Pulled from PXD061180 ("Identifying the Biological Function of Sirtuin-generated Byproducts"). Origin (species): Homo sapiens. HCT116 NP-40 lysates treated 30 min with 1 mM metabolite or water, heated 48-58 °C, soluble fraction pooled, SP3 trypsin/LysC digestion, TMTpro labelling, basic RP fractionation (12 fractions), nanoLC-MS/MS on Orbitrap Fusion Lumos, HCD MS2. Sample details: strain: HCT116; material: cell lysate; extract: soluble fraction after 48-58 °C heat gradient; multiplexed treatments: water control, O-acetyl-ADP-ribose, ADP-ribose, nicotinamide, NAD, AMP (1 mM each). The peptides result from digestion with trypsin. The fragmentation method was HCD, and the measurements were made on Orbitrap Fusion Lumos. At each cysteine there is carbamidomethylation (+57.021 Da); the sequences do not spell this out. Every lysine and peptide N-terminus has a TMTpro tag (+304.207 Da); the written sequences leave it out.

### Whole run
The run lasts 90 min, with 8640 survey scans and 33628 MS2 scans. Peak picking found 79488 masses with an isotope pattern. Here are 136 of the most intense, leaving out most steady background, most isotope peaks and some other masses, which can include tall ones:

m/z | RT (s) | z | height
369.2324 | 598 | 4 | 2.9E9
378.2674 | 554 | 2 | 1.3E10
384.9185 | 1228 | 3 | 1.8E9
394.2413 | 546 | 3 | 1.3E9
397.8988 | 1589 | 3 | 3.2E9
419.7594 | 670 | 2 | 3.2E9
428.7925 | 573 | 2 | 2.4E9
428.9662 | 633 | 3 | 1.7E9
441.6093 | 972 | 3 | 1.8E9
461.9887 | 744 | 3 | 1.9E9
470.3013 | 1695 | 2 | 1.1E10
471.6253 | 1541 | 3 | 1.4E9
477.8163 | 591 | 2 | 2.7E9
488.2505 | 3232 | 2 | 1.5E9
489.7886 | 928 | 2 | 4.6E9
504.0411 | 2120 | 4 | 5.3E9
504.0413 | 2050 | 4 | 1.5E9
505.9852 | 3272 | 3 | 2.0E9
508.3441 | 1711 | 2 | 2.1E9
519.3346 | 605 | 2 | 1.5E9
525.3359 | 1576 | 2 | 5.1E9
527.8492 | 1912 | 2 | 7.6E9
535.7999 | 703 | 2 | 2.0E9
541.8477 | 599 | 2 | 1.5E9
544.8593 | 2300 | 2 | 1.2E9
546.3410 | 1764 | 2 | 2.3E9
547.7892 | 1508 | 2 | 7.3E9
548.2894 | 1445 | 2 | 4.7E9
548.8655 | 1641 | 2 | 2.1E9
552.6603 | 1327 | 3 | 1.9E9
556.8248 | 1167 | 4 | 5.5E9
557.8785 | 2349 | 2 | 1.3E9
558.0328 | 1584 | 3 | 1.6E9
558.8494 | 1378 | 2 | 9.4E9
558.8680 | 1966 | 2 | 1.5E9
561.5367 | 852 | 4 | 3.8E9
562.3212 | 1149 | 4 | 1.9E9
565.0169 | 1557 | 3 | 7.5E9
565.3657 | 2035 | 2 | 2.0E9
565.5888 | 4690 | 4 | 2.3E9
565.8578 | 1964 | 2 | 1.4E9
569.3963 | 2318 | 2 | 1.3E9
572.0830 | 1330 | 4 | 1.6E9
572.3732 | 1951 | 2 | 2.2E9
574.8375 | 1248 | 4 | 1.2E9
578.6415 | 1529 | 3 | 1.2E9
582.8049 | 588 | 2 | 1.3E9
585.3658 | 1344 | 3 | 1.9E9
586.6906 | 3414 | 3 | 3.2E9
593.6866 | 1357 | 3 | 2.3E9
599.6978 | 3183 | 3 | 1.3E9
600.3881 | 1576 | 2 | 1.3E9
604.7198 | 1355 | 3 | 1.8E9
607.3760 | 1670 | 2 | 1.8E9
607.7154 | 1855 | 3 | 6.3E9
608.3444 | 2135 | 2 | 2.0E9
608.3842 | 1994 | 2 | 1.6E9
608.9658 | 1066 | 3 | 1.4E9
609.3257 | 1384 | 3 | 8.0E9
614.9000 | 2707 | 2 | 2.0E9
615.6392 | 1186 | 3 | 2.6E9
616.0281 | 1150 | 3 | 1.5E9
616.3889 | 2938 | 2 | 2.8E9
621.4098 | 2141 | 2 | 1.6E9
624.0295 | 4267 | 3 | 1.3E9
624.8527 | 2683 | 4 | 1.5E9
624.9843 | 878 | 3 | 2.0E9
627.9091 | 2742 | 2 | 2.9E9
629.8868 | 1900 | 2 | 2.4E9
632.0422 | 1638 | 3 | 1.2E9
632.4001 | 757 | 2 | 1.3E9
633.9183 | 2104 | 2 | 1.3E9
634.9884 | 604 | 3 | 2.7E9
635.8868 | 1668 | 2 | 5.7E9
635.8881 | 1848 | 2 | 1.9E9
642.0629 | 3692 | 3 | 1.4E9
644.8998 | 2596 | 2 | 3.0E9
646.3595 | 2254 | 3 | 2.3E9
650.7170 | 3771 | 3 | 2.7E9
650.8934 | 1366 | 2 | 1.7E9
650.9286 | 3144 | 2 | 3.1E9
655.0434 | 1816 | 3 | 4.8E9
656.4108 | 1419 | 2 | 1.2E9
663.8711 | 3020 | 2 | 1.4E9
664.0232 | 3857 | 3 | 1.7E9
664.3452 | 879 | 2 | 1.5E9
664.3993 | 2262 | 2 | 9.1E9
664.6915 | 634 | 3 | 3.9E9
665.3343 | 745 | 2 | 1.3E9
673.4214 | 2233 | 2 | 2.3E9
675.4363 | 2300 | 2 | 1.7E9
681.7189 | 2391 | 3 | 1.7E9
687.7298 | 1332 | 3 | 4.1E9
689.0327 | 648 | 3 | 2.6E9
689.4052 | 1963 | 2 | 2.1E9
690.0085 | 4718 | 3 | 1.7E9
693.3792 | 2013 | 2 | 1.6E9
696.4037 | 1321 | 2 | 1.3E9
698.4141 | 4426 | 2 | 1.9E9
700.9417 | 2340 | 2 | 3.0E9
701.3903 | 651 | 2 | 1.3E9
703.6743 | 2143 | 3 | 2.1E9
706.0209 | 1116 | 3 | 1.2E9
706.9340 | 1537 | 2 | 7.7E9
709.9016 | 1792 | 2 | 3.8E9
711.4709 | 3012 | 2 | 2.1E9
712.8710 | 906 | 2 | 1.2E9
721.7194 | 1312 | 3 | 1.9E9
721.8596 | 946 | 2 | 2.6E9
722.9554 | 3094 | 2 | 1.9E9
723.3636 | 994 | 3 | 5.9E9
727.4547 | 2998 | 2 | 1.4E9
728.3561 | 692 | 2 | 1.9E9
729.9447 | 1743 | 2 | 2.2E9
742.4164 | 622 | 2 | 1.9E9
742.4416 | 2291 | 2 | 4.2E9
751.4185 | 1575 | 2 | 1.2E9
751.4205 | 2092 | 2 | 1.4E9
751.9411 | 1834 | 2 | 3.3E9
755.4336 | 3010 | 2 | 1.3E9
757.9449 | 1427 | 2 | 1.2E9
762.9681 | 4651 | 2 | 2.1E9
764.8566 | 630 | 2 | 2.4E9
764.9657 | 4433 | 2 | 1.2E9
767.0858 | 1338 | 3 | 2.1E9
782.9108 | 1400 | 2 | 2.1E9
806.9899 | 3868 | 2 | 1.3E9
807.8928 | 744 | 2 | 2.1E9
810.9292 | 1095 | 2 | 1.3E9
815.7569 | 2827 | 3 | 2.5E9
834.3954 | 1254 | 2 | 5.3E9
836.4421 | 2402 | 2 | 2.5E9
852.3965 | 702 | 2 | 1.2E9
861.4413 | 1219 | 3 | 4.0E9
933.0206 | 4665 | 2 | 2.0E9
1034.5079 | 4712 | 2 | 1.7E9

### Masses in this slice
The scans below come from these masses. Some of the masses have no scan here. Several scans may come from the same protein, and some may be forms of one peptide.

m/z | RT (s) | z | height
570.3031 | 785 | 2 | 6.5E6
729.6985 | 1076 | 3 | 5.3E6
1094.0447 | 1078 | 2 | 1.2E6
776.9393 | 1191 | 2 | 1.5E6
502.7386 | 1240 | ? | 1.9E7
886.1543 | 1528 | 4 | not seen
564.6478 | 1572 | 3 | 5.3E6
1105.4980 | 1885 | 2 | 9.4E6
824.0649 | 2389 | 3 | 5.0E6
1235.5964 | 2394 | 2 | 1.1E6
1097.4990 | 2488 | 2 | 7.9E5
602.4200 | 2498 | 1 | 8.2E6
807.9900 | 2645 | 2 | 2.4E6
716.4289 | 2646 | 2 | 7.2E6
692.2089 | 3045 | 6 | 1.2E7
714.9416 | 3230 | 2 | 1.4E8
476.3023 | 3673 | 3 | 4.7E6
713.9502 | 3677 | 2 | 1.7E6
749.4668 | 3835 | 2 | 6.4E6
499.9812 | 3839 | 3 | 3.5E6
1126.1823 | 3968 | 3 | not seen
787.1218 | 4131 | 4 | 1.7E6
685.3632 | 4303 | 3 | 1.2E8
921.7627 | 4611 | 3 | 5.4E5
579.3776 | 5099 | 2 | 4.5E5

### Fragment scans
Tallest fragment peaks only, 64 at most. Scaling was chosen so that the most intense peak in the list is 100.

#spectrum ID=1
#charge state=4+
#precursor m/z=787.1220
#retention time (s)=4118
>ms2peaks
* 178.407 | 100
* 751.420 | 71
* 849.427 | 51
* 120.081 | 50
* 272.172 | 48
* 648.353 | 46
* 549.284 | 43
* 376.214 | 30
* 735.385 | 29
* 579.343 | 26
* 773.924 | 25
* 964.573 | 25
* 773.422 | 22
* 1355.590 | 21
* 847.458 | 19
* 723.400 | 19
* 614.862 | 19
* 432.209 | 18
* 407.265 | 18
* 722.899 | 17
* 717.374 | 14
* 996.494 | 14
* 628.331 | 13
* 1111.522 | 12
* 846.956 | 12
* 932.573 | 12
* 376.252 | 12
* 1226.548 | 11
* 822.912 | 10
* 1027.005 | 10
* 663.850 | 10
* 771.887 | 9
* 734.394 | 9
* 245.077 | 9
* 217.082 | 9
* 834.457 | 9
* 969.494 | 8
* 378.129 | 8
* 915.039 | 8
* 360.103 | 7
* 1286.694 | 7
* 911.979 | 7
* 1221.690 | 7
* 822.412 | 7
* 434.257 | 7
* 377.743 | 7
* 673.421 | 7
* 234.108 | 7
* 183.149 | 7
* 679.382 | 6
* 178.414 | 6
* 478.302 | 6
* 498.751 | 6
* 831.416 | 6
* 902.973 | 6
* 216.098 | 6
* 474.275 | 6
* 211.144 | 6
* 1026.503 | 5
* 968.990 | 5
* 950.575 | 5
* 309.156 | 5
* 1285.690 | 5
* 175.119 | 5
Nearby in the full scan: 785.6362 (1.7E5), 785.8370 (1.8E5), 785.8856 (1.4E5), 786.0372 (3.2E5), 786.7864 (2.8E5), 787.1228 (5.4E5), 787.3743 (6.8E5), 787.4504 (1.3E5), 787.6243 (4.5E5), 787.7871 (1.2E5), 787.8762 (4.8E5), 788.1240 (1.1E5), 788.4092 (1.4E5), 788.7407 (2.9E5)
Suggested sequence: EDVSNFDDEFTSEAPILT(+79.97)PPREPR, probability 99%
Protein: Serine/threonine-protein kinase N2 (PKN2, Q16513)
Annotation:
y6: 751.420
b5: 849.427
Imm-F: 120.081
y2: 272.172
b3: 648.353
b2: 549.284
y6^2: 376.214
b4: 735.385
y10-H3PO4^2: 579.343
y14-H3PO4^2 isotope: 773.924
y14-H3PO4^2: 773.422
b9: 1355.590
y15-H3PO4^2 isotope: 847.458
y13-H3PO4^2 isotope: 723.400
y11-H3PO4^2: 614.862
y13-H3PO4^2: 722.899
b4-H2O: 717.374
b6: 996.494
y10^2: 628.331
b7: 1111.522
y15-H3PO4^2: 846.956
b8: 1226.548
y14^2 isotope: 822.912
y18-H3PO4^2 isotope: 1027.005
y11^2: 663.850
y13^2: 771.887
y6-NH3: 734.394
internal DE: 245.077
internal SE: 217.082
y7-H3PO4: 834.457
y17-H3PO4^2 isotope: 969.494
internal FDD: 378.129
internal DDE: 360.103
y14^2: 822.412
b1: 434.257
internal PI-CO: 183.149
y12-H3PO4^2: 679.382
b5-H2O: 831.416
y8-H3PO4^2: 474.275
internal PI: 211.144
y18-H3PO4^2: 1026.503
y17-H3PO4^2: 968.990
y1: 175.119

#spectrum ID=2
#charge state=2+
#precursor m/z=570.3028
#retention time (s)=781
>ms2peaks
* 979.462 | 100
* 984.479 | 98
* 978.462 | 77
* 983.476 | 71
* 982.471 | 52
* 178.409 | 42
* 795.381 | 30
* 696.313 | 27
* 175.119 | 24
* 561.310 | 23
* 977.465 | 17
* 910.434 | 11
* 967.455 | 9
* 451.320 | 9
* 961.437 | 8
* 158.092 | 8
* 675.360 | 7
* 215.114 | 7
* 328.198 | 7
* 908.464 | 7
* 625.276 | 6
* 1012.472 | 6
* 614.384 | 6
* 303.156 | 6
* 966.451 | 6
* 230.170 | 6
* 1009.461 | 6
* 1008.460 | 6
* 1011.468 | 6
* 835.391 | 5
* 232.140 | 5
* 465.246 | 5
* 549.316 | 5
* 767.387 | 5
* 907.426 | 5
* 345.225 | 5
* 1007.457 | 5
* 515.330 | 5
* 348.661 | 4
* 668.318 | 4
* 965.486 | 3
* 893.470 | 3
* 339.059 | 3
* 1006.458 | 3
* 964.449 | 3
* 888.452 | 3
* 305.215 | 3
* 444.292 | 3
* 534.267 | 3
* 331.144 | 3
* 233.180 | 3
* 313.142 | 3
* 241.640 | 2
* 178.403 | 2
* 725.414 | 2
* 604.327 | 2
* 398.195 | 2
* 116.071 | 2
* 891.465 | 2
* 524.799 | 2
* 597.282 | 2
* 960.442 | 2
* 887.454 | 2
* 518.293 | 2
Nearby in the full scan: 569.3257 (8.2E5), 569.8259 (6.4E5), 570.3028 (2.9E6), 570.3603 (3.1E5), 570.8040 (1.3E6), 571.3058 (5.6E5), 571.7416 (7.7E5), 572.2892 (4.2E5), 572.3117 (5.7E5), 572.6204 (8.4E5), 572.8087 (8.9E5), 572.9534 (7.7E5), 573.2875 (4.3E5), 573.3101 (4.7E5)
Suggested sequence: CCAVLGR, probability 99%
Protein: Serine/threonine-protein kinase N2 (PKN2, Q16513)
Annotation:
b4: 795.381
b3: 696.313
y1: 175.119
y1-NH3: 158.092
y6: 675.360
y2-NH3: 215.114
y3-NH3: 328.198
b5: 908.464
b2: 625.276
y2: 232.140
b1: 465.246
a4: 767.387
y3: 345.225
y5: 515.330
a3: 668.318
b6: 965.486
whole tag: 305.215
y4: 444.292
a2: 597.282

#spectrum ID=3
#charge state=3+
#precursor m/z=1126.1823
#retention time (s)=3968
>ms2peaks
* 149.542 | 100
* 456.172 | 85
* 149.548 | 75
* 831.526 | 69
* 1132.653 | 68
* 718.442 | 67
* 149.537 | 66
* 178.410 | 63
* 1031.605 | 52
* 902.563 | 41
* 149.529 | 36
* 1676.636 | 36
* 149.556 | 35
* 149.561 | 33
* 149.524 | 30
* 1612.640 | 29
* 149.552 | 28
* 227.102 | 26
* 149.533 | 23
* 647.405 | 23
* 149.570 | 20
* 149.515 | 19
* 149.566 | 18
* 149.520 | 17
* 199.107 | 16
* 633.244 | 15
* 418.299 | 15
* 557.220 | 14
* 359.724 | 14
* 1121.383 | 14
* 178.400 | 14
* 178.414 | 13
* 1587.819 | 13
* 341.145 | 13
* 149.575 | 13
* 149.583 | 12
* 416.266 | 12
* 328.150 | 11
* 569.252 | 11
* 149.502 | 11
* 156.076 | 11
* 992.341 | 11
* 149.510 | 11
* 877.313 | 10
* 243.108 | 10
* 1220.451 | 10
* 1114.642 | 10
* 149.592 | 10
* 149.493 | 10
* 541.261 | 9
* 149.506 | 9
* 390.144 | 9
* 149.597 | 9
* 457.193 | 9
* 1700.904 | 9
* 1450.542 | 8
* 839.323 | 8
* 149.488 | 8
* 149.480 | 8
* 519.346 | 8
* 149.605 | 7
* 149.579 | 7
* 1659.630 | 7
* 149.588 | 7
Suggested sequence: LTQAIAETPENDIPETEVEDDEGWM(+15.99)SH, probability 98%
Protein: Spliceosome-associated protein CWC27 homolog (CWC27, Q6UX04)
Annotation:
internal PEND: 456.172
b5: 831.526
b8: 1132.653
b4: 718.442
b7: 1031.605
b6: 902.563
y14: 1676.636
y14-CH4SO: 1612.640
b3: 647.405
y5: 633.244
b1: 418.299
y9: 1121.383
b12: 1587.819
internal PEN: 341.145
internal ETP: 328.150
internal PENDI: 569.252
y1: 156.076
y8: 992.341
y7: 877.313
y2: 243.108
y10: 1220.451
b8-H2O: 1114.642
y3: 390.144
internal ETPE: 457.193
b13: 1700.904
y12: 1450.542
b2: 519.346

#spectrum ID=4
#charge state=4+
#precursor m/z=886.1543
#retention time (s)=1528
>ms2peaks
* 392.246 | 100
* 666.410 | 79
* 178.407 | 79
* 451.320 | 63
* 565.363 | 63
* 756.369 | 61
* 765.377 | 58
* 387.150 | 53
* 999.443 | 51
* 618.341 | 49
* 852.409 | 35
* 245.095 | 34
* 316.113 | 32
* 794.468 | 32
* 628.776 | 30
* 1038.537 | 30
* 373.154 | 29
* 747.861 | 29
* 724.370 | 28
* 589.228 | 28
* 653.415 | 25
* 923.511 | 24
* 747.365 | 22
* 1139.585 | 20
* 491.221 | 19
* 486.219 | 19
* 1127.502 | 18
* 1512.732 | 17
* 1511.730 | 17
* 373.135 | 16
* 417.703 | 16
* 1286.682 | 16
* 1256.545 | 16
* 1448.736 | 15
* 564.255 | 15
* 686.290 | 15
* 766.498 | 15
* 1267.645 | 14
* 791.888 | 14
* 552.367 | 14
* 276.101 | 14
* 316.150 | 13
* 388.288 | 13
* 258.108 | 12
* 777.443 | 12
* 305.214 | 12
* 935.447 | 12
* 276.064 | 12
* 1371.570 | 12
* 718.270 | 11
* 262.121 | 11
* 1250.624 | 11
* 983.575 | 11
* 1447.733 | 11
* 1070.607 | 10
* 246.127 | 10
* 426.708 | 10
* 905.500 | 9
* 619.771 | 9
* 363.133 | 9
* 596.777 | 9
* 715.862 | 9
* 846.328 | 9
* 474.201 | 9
Suggested sequence: SPEM(+31.99)SMQEDCISDIAPM(+15.99)QTDEQTNK, probability 70% or SPEMSM(+31.99)QEDCISDIAPM(+15.99)QTDEQTNK, probability 15% or none of these, probability 15%
Same sequence; the site is what is uncertain.
Protein: Protein O-GlcNAcase (OGA, O60502)
Annotation, assuming the first:
b1: 392.246
y3: 666.410
y1: 451.320
y2: 565.363
y10^2: 756.369
b6: 999.443
b3: 618.341
internal PM(+15.99): 245.095
y4: 794.468
y6: 1038.537
internal PM(+15.99)Q: 373.154
y10-NH3^2: 747.861
y10-CH4SO^2: 724.370
internal PM(+15.99)QTD: 589.228
y5: 923.511
y10-H2O^2: 747.365
y7: 1139.585
b7: 1127.502
y10 isotope: 1512.732
y10: 1511.730
internal QED: 373.135
b8: 1256.545
y10-CH4SO isotope: 1448.736
y8: 1267.645
y11^2: 791.888
internal M(+15.99)Q: 276.101
internal ISD: 316.150
internal QE: 258.108
y4-NH3: 777.443
whole tag: 305.214
internal DC: 276.064
b9: 1371.570
internal PM(+15.99)QTDE: 718.270
y8-NH3: 1250.624
y10-CH4SO: 1447.733
y5-H2O: 905.500
internal PM(+15.99)QT: 474.201

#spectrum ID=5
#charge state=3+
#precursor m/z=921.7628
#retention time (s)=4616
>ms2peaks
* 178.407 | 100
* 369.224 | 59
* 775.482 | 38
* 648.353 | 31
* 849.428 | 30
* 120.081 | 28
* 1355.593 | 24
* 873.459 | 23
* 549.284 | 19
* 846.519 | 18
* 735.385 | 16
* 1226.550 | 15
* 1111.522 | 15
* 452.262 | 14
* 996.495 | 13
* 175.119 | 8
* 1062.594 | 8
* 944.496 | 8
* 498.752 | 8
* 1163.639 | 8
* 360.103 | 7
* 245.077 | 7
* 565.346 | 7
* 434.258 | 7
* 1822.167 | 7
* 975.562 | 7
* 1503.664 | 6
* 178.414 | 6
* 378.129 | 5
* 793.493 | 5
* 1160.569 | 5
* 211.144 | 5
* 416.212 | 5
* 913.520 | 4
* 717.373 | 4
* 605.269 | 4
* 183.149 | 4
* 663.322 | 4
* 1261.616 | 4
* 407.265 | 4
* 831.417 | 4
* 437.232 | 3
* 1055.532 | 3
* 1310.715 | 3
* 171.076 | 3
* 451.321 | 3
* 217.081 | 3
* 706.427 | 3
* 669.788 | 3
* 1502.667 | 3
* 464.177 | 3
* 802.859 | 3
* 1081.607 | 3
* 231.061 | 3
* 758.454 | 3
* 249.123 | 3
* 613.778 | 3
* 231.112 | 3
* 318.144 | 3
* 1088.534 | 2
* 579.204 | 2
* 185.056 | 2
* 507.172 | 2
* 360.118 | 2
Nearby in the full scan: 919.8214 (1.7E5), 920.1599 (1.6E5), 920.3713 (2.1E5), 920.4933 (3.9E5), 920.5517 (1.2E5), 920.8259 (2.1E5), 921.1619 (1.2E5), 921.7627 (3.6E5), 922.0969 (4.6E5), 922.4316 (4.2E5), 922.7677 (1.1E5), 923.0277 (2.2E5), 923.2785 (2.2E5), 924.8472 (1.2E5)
Compared with scan 1, this peptide measures about 382.19 Da lighter. Recurring here: scan 1's b3, b4, b5, b6, b7, b8, b9 and y1. Shifted by that mass, divided by the ion's charge: that scan's y6 to 369.224 (y3 here), y10^2 to 437.232 (y7^2 here).
Suggested sequence: EDVSNFDDEFTSEAPILT(+79.97)PPR, probability 99%
Protein: Serine/threonine-protein kinase N2 (PKN2, Q16513)
Annotation:
y3: 369.224
y7-H3PO4: 775.482
b3: 648.353
b5: 849.428
Imm-F: 120.081
b9: 1355.593
y7: 873.459
b2: 549.284
y8-H3PO4: 846.519
b4: 735.385
b8: 1226.550
b7: 1111.522
y4-H3PO4: 452.262
b6: 996.495
y1: 175.119
y10-H3PO4: 1062.594
y8: 944.496
y11-H3PO4: 1163.639
internal DDE: 360.103
internal DE: 245.077
y5-H3PO4: 565.346
b1: 434.258
y9-H3PO4: 975.562
internal FDD: 378.129
y10: 1160.569
internal PI: 211.144
b4-H2O: 717.373
internal PI-CO: 183.149
y5: 663.322
y11: 1261.616
b5-H2O: 831.417
y7^2: 437.232
y9-H2O: 1055.532
y12-H3PO4: 1310.715
internal SE: 217.081
b10: 1502.667
internal SNFD: 464.177
internal DD: 231.061
internal FT: 249.123
internal FT-H2O: 231.112
internal FDDE: 507.172

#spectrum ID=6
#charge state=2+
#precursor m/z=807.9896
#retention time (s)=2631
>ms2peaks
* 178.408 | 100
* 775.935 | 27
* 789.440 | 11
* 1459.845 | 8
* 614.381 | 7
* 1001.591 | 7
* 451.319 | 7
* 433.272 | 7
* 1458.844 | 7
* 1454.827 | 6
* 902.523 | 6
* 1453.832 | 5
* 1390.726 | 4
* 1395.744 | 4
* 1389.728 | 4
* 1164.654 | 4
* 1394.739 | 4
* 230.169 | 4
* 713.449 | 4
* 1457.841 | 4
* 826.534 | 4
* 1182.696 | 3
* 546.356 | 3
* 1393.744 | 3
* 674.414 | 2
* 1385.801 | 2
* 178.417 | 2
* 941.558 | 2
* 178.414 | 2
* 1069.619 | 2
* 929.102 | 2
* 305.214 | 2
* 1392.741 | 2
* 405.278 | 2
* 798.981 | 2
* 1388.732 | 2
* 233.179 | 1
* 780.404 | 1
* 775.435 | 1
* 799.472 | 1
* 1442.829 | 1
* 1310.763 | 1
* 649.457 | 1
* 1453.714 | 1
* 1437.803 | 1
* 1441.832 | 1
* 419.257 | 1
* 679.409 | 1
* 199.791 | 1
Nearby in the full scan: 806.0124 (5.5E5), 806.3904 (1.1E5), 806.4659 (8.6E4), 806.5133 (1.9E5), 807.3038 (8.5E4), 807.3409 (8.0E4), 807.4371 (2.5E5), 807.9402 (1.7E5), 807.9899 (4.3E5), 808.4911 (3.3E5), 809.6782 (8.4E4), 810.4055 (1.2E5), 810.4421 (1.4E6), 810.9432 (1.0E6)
Suggested sequence: QLQDIVYK, probability 99%
Protein: Polycomb group RING finger protein 6 (PCGF6, Q9BYE7)
Annotation:
b4: 789.440
y2: 614.381
b6: 1001.591
y1: 451.319
b1: 433.272
b5: 902.523
b7: 1164.654
y3: 713.449
y4: 826.534
y7: 1182.696
b2: 546.356
b3: 674.414
y5: 941.558
y6: 1069.619
whole tag: 305.214
a1: 405.278
parent-H2O^2: 798.981
parent-NH3^2: 799.472

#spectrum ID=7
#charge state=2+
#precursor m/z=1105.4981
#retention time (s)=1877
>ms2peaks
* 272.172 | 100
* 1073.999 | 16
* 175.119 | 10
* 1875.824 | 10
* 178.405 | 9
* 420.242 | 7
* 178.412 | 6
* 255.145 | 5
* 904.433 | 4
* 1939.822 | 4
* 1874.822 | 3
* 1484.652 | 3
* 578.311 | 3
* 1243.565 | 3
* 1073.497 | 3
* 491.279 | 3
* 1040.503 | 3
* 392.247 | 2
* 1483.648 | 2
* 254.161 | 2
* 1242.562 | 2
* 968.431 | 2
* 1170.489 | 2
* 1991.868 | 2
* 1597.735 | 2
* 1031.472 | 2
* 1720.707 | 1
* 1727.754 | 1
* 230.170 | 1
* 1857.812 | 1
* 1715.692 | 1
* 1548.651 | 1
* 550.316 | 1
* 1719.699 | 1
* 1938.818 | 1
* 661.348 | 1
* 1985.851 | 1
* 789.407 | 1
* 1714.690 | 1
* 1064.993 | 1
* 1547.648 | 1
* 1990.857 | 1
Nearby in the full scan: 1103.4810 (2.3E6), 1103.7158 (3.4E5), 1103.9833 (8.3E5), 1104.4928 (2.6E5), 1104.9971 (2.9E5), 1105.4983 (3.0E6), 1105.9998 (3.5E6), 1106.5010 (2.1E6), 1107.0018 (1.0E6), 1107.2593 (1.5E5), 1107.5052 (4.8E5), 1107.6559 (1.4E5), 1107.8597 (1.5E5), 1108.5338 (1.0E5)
Suggested sequence: DASM(+15.99)QDSDTFEIYDPR, probability 99%
Protein: Spliceosome-associated protein CWC27 homolog (CWC27, Q6UX04)
Annotation:
y2: 272.172
y1: 175.119
b1: 420.242
y2-NH3: 255.145
b6-CH4SO: 904.433
b14-CH4SO: 1874.822
b11-CH4SO isotope: 1484.652
b3: 578.311
y10 isotope: 1243.565
parent-CH4SO^2: 1073.497
b2: 491.279
y8: 1040.503
a1: 392.247
b11-CH4SO: 1483.648
y2-H2O: 254.161
y10: 1242.562
b6: 968.431
b8: 1170.489
b11 isotope: 1548.651
a3: 550.316
b14: 1938.818
b4-CH4SO: 661.348
b5-CH4SO: 789.407
b11: 1547.648

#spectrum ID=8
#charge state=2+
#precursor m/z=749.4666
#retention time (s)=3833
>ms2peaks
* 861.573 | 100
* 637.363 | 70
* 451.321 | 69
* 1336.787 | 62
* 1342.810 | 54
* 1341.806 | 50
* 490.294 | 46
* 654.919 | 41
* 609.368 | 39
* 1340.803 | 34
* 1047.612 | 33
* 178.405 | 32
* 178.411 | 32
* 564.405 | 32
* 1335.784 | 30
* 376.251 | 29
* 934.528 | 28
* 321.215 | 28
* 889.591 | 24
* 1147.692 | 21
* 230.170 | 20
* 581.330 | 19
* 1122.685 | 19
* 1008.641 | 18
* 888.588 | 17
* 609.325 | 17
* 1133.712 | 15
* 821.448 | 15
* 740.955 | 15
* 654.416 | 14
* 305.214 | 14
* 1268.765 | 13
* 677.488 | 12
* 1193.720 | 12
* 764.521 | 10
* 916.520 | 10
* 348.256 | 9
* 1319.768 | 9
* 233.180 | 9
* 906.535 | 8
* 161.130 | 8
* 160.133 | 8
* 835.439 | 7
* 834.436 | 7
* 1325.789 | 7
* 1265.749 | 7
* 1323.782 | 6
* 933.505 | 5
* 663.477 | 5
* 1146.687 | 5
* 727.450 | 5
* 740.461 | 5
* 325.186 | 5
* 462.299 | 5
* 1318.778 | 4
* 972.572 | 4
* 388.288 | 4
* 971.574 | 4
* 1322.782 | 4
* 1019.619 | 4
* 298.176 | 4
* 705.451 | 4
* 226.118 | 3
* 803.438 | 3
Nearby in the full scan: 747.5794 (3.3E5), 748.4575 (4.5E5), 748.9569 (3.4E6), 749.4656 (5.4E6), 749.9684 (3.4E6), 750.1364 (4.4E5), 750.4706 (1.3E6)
Suggested sequence: ANFPSLIK, probability 99%
Protein: Protein O-GlcNAcase (OGA, O60502)
Annotation:
y5: 861.573
b3: 637.363
y1: 451.321
b2: 490.294
a3: 609.368
b7: 1047.612
y2: 564.405
b1: 376.251
b6: 934.528
y7: 1122.685
y6: 1008.641
b5: 821.448
parent-NH3^2: 740.955
whole tag: 305.214
y3: 677.488
y4: 764.521
b6-H2O: 916.520
a1: 348.256
a6: 906.535
parent-H2O^2: 740.461
a2: 462.299
a7: 1019.619
internal PSL: 298.176
b5-H2O: 803.438

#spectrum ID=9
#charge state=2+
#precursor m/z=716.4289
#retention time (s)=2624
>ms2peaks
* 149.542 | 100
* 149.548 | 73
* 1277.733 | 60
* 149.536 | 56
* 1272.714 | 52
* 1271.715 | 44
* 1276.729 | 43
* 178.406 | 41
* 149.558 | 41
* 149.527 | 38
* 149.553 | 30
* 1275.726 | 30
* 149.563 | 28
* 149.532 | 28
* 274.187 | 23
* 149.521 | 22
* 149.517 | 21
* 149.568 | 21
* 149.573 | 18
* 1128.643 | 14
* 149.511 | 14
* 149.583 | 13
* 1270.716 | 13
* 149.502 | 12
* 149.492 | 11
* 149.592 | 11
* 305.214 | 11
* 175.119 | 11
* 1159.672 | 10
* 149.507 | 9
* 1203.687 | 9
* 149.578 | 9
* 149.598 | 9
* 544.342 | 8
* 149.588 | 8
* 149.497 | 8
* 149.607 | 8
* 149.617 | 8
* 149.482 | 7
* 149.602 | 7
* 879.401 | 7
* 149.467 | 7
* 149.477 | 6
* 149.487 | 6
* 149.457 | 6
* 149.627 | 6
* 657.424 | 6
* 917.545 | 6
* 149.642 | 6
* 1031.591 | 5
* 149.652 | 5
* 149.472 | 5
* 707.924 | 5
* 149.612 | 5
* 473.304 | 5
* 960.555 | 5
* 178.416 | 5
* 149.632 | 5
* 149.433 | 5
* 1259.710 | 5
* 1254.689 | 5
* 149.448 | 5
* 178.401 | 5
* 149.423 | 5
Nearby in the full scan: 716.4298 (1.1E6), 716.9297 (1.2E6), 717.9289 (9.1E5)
Suggested sequence: PAALTGTLEVR, probability 65% or none of these, probability 35%
Protein: Serine/threonine-protein kinase N2 (PKN2, Q16513), if the peptide is right
Annotation:
y2: 274.187
whole tag: 305.214
y1: 175.119
b3: 544.342
b4: 657.424
b2: 473.304

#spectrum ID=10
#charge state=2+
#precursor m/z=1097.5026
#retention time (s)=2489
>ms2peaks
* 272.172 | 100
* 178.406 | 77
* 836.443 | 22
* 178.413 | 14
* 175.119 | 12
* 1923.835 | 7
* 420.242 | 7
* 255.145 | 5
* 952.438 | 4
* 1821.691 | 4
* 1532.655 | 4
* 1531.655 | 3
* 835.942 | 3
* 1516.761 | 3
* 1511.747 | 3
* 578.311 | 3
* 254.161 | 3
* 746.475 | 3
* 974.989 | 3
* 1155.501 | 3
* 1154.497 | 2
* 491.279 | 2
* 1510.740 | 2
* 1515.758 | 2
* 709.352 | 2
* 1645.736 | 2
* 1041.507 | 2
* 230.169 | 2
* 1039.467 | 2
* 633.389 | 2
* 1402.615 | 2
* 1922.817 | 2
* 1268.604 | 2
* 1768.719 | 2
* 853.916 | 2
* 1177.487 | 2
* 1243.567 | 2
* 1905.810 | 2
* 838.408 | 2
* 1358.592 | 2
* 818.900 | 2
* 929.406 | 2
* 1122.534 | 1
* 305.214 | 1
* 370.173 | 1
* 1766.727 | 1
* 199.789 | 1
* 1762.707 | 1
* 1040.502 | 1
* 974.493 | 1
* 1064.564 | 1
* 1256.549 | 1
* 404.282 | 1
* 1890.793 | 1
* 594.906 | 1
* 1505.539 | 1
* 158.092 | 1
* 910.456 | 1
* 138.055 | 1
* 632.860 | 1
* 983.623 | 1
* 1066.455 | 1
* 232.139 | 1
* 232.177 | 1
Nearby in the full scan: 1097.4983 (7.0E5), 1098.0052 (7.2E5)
Compared with scan 7, the neutral mass is about 15.99 Da lighter. Recurring here: scan 7's b1, b2, b3, y1, y2 and y8. Shifted by that mass: scan 7's b6 to 952.438, b8 to 1154.497, b11 to 1531.655, b14 to 1922.817.
Suggested sequence: DASMQDSDTFEIYDPR, probability 99%
Protein: Spliceosome-associated protein CWC27 homolog (CWC27, Q6UX04)
Annotation:
y2: 272.172
y1: 175.119
b1: 420.242
y2-NH3: 255.145
b6: 952.438
b11 isotope: 1532.655
b11: 1531.655
b3: 578.311
y2-H2O: 254.161
b8 isotope: 1155.501
b8: 1154.497
b2: 491.279
b4: 709.352
b7: 1039.467
b10: 1402.615
b14: 1922.817
b14-NH3: 1905.810
whole tag: 305.214
y3-NH3: 370.173
y8: 1040.502
y1-NH3: 158.092

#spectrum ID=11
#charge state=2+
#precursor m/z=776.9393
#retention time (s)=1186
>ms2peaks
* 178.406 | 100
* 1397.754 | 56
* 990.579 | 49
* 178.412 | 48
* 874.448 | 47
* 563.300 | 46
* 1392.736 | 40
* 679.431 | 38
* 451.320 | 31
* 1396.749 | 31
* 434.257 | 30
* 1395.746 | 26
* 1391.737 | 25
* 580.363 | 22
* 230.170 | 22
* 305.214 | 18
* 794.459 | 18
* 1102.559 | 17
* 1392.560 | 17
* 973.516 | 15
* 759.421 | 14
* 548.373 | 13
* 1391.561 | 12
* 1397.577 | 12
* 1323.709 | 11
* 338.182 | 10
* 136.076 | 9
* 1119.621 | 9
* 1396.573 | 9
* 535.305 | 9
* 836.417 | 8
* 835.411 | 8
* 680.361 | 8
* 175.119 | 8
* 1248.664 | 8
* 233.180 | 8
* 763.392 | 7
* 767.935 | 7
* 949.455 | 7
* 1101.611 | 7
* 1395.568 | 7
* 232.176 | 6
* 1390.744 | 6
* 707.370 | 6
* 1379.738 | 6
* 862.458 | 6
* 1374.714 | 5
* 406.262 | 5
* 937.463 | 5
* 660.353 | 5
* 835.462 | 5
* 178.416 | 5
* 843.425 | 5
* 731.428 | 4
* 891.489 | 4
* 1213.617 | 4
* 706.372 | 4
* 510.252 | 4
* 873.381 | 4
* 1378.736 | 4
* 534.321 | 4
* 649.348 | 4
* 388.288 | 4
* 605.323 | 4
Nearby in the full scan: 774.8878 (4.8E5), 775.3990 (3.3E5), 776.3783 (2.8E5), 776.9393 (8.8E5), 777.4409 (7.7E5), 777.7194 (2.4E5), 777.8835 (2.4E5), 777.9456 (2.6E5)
Suggested sequence: EEPVDVEK, probability 99%
Protein: E3 ubiquitin-protein ligase HERC2 (HERC2, O95714) (or a close relative)
Annotation:
y6: 990.579
b5: 874.448
b2: 563.300
y3: 679.431
y1: 451.320
b1: 434.257
y2: 580.363
whole tag: 305.214
y4: 794.459
b7: 1102.559
b6: 973.516
b4: 759.421
y7: 1119.621
a2: 535.305
parent-H2O^2: 767.935
y7-H2O: 1101.611
a1: 406.262
b3: 660.353
a4: 731.428

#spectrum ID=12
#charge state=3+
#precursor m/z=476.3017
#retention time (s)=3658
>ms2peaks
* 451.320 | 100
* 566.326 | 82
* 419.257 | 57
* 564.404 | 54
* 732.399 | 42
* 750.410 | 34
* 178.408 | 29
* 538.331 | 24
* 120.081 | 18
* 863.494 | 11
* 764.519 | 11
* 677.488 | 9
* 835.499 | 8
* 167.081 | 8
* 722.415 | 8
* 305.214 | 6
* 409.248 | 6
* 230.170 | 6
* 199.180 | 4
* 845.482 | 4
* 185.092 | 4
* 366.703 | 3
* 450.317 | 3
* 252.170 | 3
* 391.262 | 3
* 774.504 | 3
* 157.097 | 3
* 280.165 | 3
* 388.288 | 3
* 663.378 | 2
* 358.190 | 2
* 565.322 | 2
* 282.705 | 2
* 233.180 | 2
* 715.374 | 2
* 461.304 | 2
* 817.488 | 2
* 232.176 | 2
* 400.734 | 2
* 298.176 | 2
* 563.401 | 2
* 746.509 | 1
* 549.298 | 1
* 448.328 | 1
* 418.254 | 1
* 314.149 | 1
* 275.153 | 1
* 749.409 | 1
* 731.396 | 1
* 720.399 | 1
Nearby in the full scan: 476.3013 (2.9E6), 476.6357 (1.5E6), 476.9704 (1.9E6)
Compared with scan 8, the neutral mass is about 71.04 Da lighter. Recurring here: scan 8's y1, y2, y3 and y4. Moved by the same mass: scan 8's b2 to 419.257 (b1 here), b3 to 566.326 (b2 here), b5 to 750.410 (b4 here), b6 to 863.494 (b5 here).
Suggested sequence: NFPSLIK, probability 99%
Protein: Protein O-GlcNAcase (OGA, O60502)
Annotation:
y1: 451.320
b2: 566.326
b1: 419.257
y2: 564.404
b4-H2O: 732.399
b4: 750.410
a2: 538.331
Imm-F: 120.081
b5: 863.494
y4: 764.519
y3: 677.488
a5: 835.499
internal PS-H2O: 167.081
a4: 722.415
whole tag: 305.214
b5-H2O: 845.482
internal PS: 185.092
a1: 391.262
internal PS-CO: 157.097
internal PSL-H2O: 280.165
b3: 663.378
y2^2: 282.705
internal PSL: 298.176
y4-H2O: 746.509
b2-NH3: 549.298

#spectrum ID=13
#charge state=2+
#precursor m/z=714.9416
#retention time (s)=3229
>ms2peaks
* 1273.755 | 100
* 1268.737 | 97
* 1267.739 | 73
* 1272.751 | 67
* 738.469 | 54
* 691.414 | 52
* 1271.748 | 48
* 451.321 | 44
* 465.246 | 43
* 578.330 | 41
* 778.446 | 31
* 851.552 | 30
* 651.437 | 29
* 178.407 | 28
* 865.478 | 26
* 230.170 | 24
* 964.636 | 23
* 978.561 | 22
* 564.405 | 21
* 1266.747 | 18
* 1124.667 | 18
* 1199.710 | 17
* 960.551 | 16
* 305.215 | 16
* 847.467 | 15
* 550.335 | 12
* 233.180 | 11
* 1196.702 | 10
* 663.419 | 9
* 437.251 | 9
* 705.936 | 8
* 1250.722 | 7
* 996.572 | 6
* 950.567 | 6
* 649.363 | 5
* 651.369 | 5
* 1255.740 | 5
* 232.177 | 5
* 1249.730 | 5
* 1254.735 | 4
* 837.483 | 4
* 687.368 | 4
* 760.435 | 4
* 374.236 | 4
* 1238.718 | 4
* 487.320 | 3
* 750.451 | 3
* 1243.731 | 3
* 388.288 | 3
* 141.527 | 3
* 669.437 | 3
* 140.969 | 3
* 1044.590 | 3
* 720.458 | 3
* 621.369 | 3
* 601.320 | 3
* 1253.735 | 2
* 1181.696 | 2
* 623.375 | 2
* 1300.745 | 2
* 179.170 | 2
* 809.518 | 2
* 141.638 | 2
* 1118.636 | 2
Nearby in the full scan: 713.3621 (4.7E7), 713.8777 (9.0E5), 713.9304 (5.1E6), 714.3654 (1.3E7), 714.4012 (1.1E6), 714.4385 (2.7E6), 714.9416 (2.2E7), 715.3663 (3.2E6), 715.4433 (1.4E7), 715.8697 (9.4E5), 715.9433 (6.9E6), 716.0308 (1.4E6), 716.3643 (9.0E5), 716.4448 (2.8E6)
Suggested sequence: CLLSSLK, probability 99%
Protein: Protein O-GlcNAcase (OGA, O60502)
Annotation:
y4: 738.469
b3: 691.414
y1: 451.321
b1: 465.246
b2: 578.330
b4: 778.446
y5: 851.552
y3: 651.437
b5: 865.478
y6: 964.636
b6: 978.561
y2: 564.405
b6-H2O: 960.551
whole tag: 305.215
b5-H2O: 847.467
a2: 550.335
a3: 663.419
a1: 437.251
parent-H2O^2: 705.936
a6: 950.567
a5: 837.483
b4-H2O: 760.435
a4: 750.451
y4-H2O: 720.458

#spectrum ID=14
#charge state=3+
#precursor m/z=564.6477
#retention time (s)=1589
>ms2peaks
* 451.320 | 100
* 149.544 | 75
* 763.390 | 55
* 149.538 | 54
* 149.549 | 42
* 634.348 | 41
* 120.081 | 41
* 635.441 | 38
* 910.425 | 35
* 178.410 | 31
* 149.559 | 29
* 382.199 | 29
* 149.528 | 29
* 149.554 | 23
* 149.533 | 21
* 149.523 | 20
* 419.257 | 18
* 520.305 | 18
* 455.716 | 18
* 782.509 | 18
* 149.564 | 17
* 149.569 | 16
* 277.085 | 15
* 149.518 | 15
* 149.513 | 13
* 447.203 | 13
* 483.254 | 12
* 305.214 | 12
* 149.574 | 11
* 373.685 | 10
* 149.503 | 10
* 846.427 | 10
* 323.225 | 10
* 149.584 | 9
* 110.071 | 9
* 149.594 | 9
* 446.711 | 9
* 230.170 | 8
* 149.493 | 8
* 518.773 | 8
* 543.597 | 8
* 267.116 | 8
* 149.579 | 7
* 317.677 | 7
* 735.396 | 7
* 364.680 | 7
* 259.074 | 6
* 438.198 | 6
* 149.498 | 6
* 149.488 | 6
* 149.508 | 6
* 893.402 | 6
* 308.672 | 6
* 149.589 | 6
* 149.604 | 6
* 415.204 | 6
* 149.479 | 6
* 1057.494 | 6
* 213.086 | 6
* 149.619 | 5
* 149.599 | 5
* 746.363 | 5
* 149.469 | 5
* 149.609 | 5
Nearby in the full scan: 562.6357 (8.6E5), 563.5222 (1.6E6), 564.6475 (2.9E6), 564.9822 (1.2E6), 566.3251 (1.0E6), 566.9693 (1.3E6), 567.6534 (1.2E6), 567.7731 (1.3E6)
Suggested sequence: NTNEM(+15.99)FAIK, probability 99%
Protein: Serine/threonine-protein kinase N2 (PKN2, Q16513)
Annotation:
y1: 451.320
b4: 763.390
b3: 634.348
Imm-F: 120.081
y3: 635.441
b5: 910.425
b1: 419.257
b2: 520.305
y4: 782.509
whole tag: 305.214
b5-CH4SO: 846.427
a4: 735.396
b5-NH3: 893.402
b6: 1057.494
b4-NH3: 746.363

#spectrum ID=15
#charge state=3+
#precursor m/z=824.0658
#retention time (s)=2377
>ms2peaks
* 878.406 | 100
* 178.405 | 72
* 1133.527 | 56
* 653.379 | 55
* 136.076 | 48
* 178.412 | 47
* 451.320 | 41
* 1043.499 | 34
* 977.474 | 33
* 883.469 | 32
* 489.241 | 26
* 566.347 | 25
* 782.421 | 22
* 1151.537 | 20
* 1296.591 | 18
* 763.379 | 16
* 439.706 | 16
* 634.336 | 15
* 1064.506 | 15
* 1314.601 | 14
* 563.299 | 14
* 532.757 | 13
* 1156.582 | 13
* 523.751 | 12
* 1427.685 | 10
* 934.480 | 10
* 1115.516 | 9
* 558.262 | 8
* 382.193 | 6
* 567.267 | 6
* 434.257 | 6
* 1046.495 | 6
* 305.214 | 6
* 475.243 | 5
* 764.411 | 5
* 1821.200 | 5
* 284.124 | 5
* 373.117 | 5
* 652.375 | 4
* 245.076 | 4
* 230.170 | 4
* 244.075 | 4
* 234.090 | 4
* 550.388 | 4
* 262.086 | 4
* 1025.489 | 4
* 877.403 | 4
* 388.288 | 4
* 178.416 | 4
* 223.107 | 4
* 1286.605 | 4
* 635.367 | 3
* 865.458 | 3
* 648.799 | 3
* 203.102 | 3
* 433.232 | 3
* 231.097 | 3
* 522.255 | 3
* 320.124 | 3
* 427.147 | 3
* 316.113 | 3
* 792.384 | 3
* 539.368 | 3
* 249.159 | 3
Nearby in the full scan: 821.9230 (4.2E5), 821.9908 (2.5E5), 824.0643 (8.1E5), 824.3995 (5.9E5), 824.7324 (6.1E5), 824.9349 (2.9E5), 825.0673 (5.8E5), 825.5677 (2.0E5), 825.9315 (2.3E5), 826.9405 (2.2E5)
Suggested sequence: EEAEDVSSYLCTESDK, probability 99%
Protein: C-Jun-amino-terminal kinase-interacting protein 3 (MAPK8IP3, Q9UPT6)
Annotation:
b5: 878.406
b8-H2O: 1133.527
y3: 653.379
Imm-Y: 136.076
y1: 451.320
y6: 1043.499
b6: 977.474
y5: 883.469
y2: 566.347
y4: 782.421
b8: 1151.537
b9-H2O: 1296.591
b4: 763.379
b3: 634.336
b7: 1064.506
b9: 1314.601
b2: 563.299
y7: 1156.582
b10: 1427.685
b1: 434.257
b7-H2O: 1046.495
whole tag: 305.214
y4-H2O: 764.411
internal ED: 245.076
internal CT-H2O: 244.075
internal CT-CO: 234.090
internal CT: 262.086
y6-H2O: 1025.489
a9: 1286.605
y3-H2O: 635.367
y5-H2O: 865.458
internal TE-CO: 203.102
y5-H2O^2: 433.232
internal TE: 231.097
y6^2: 522.255
internal AED: 316.113

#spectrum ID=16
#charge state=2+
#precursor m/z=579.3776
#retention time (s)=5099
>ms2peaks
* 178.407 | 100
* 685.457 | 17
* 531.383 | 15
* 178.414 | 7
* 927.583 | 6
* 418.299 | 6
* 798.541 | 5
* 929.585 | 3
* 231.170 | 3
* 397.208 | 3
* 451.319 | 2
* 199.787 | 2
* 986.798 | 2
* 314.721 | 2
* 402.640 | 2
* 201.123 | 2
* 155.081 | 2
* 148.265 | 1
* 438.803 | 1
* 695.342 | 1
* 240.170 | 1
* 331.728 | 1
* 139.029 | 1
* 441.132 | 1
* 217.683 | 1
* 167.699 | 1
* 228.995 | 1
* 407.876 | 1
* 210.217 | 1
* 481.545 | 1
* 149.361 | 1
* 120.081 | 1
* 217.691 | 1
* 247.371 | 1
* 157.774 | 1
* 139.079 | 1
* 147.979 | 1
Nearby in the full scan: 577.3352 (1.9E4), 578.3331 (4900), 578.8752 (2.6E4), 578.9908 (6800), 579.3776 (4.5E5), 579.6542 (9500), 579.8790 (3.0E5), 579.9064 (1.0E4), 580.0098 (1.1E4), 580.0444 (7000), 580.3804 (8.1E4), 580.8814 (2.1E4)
Suggested sequence: LLPGIEVL, probability 98%
Protein: Protein O-GlcNAcase (OGA, O60502)
Annotation:
b4: 685.457
b2: 531.383
b6: 927.583
b1: 418.299
b5: 798.541
y2: 231.170
internal PGIE: 397.208

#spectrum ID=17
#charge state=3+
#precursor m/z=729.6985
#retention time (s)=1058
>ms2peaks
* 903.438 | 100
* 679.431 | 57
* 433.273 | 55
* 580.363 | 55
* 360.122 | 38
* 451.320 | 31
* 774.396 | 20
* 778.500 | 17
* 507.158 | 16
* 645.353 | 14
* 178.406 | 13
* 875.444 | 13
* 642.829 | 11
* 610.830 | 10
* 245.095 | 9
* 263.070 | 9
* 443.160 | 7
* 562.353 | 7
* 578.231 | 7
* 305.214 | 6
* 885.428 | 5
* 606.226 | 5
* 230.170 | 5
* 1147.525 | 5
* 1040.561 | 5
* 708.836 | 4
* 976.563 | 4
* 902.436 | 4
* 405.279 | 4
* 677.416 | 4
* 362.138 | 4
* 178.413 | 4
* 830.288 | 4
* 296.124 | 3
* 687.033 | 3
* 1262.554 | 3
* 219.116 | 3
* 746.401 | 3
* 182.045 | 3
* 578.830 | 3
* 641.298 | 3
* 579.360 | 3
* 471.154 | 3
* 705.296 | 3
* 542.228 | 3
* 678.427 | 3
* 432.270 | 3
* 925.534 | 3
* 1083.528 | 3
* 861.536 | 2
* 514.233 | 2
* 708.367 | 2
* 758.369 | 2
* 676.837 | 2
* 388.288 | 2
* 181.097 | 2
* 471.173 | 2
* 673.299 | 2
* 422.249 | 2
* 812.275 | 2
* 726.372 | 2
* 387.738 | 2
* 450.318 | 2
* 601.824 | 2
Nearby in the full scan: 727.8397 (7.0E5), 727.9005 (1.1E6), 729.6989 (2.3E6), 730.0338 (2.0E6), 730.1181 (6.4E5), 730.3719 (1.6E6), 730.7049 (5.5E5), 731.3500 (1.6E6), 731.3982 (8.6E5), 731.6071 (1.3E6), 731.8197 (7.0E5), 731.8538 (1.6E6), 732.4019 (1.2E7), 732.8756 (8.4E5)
Suggested sequence: QPDEEPM(+15.99)DM(+15.99)VVEK, probability 99%
Protein: Protein O-GlcNAcase (OGA, O60502)
Annotation:
b5: 903.438
y3: 679.431
b1: 433.273
y2: 580.363
internal PM(+15.99)D: 360.122
y1: 451.320
b4: 774.396
y4: 778.500
internal PM(+15.99)DM(+15.99): 507.158
b3: 645.353
a5: 875.444
y8^2: 642.829
y8-CH4SO^2: 610.830
internal PM(+15.99): 245.095
internal M(+15.99)D: 263.070
y2-H2O: 562.353
whole tag: 305.214
b5-H2O: 885.428
internal PM(+15.99)DM(+15.99)V: 606.226
b7: 1147.525
y6: 1040.561
y6-CH4SO: 976.563
a1: 405.279
internal DM(+15.99)V: 362.138
b8: 1262.554
a4: 746.401
internal PM(+15.99)DM(+15.99)VV: 705.296
y5: 925.534
b7-CH4SO: 1083.528
y5-CH4SO: 861.536
parent-CH4SO^3: 708.367
internal PDEE: 471.173

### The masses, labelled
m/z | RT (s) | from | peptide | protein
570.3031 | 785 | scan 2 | CCAVLGR | PKN2
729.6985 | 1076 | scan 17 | QPDEEPM(+15.99)DM(+15.99)VVEK | OGA
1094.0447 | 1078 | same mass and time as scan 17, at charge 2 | QPDEEPM(+15.99)DM(+15.99)VVEK | OGA
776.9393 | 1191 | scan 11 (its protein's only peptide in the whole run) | EEPVDVEK | HERC2 (or a close relative) (rests on one peptide)
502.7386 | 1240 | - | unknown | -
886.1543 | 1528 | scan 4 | SPEM(+31.99)SMQEDCISDIAPM(+15.99)QTDEQTNK (site uncertain) | OGA
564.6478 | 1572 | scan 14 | NTNEM(+15.99)FAIK | PKN2
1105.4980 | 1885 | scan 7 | DASM(+15.99)QDSDTFEIYDPR | CWC27
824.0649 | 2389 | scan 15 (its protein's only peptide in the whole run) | EEAEDVSSYLCTESDK | MAPK8IP3 (rests on one peptide)
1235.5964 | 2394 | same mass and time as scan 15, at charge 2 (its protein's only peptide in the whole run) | EEAEDVSSYLCTESDK | MAPK8IP3 (rests on one peptide)
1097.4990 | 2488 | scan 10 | DASMQDSDTFEIYDPR | CWC27
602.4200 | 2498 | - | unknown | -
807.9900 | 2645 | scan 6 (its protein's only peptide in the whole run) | QLQDIVYK | PCGF6 (rests on one peptide)
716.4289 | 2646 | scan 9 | PAALTGTLEVR (uncertain) | PKN2, if the peptide is right
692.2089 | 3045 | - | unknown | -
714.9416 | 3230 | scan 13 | CLLSSLK | OGA
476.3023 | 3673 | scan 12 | NFPSLIK | OGA
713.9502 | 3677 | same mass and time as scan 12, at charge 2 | NFPSLIK | OGA
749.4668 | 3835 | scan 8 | ANFPSLIK | OGA
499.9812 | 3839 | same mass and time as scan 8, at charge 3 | ANFPSLIK | OGA
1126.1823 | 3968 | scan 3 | LTQAIAETPENDIPETEVEDDEGWM(+15.99)SH | CWC27
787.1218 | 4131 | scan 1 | EDVSNFDDEFTSEAPILT(+79.97)PPREPR | PKN2
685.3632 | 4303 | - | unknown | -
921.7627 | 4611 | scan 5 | EDVSNFDDEFTSEAPILT(+79.97)PPR | PKN2
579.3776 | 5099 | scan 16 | LLPGIEVL | OGA

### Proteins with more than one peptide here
- Scans 1, 2, 5 and 14: 4 peptides of Serine/threonine-protein kinase N2 (PKN2, Q16513). These scans cover residues 659-665, 678-686 and 941-964 of its 984 residues. Scan 9 may belong here too.
- Scans 3, 7 and 10: 2 peptides of Spliceosome-associated protein CWC27 homolog (CWC27, Q6UX04). These scans cover residues 396-422 and 435-450 of its 472 residues.
- Scans 4, 8, 12, 13, 16 and 17: 6 peptides of Protein O-GlcNAcase (OGA, O60502). These scans cover residues 241-248, 459-471, 511-535, 837-844 and 863-869 of its 916 residues.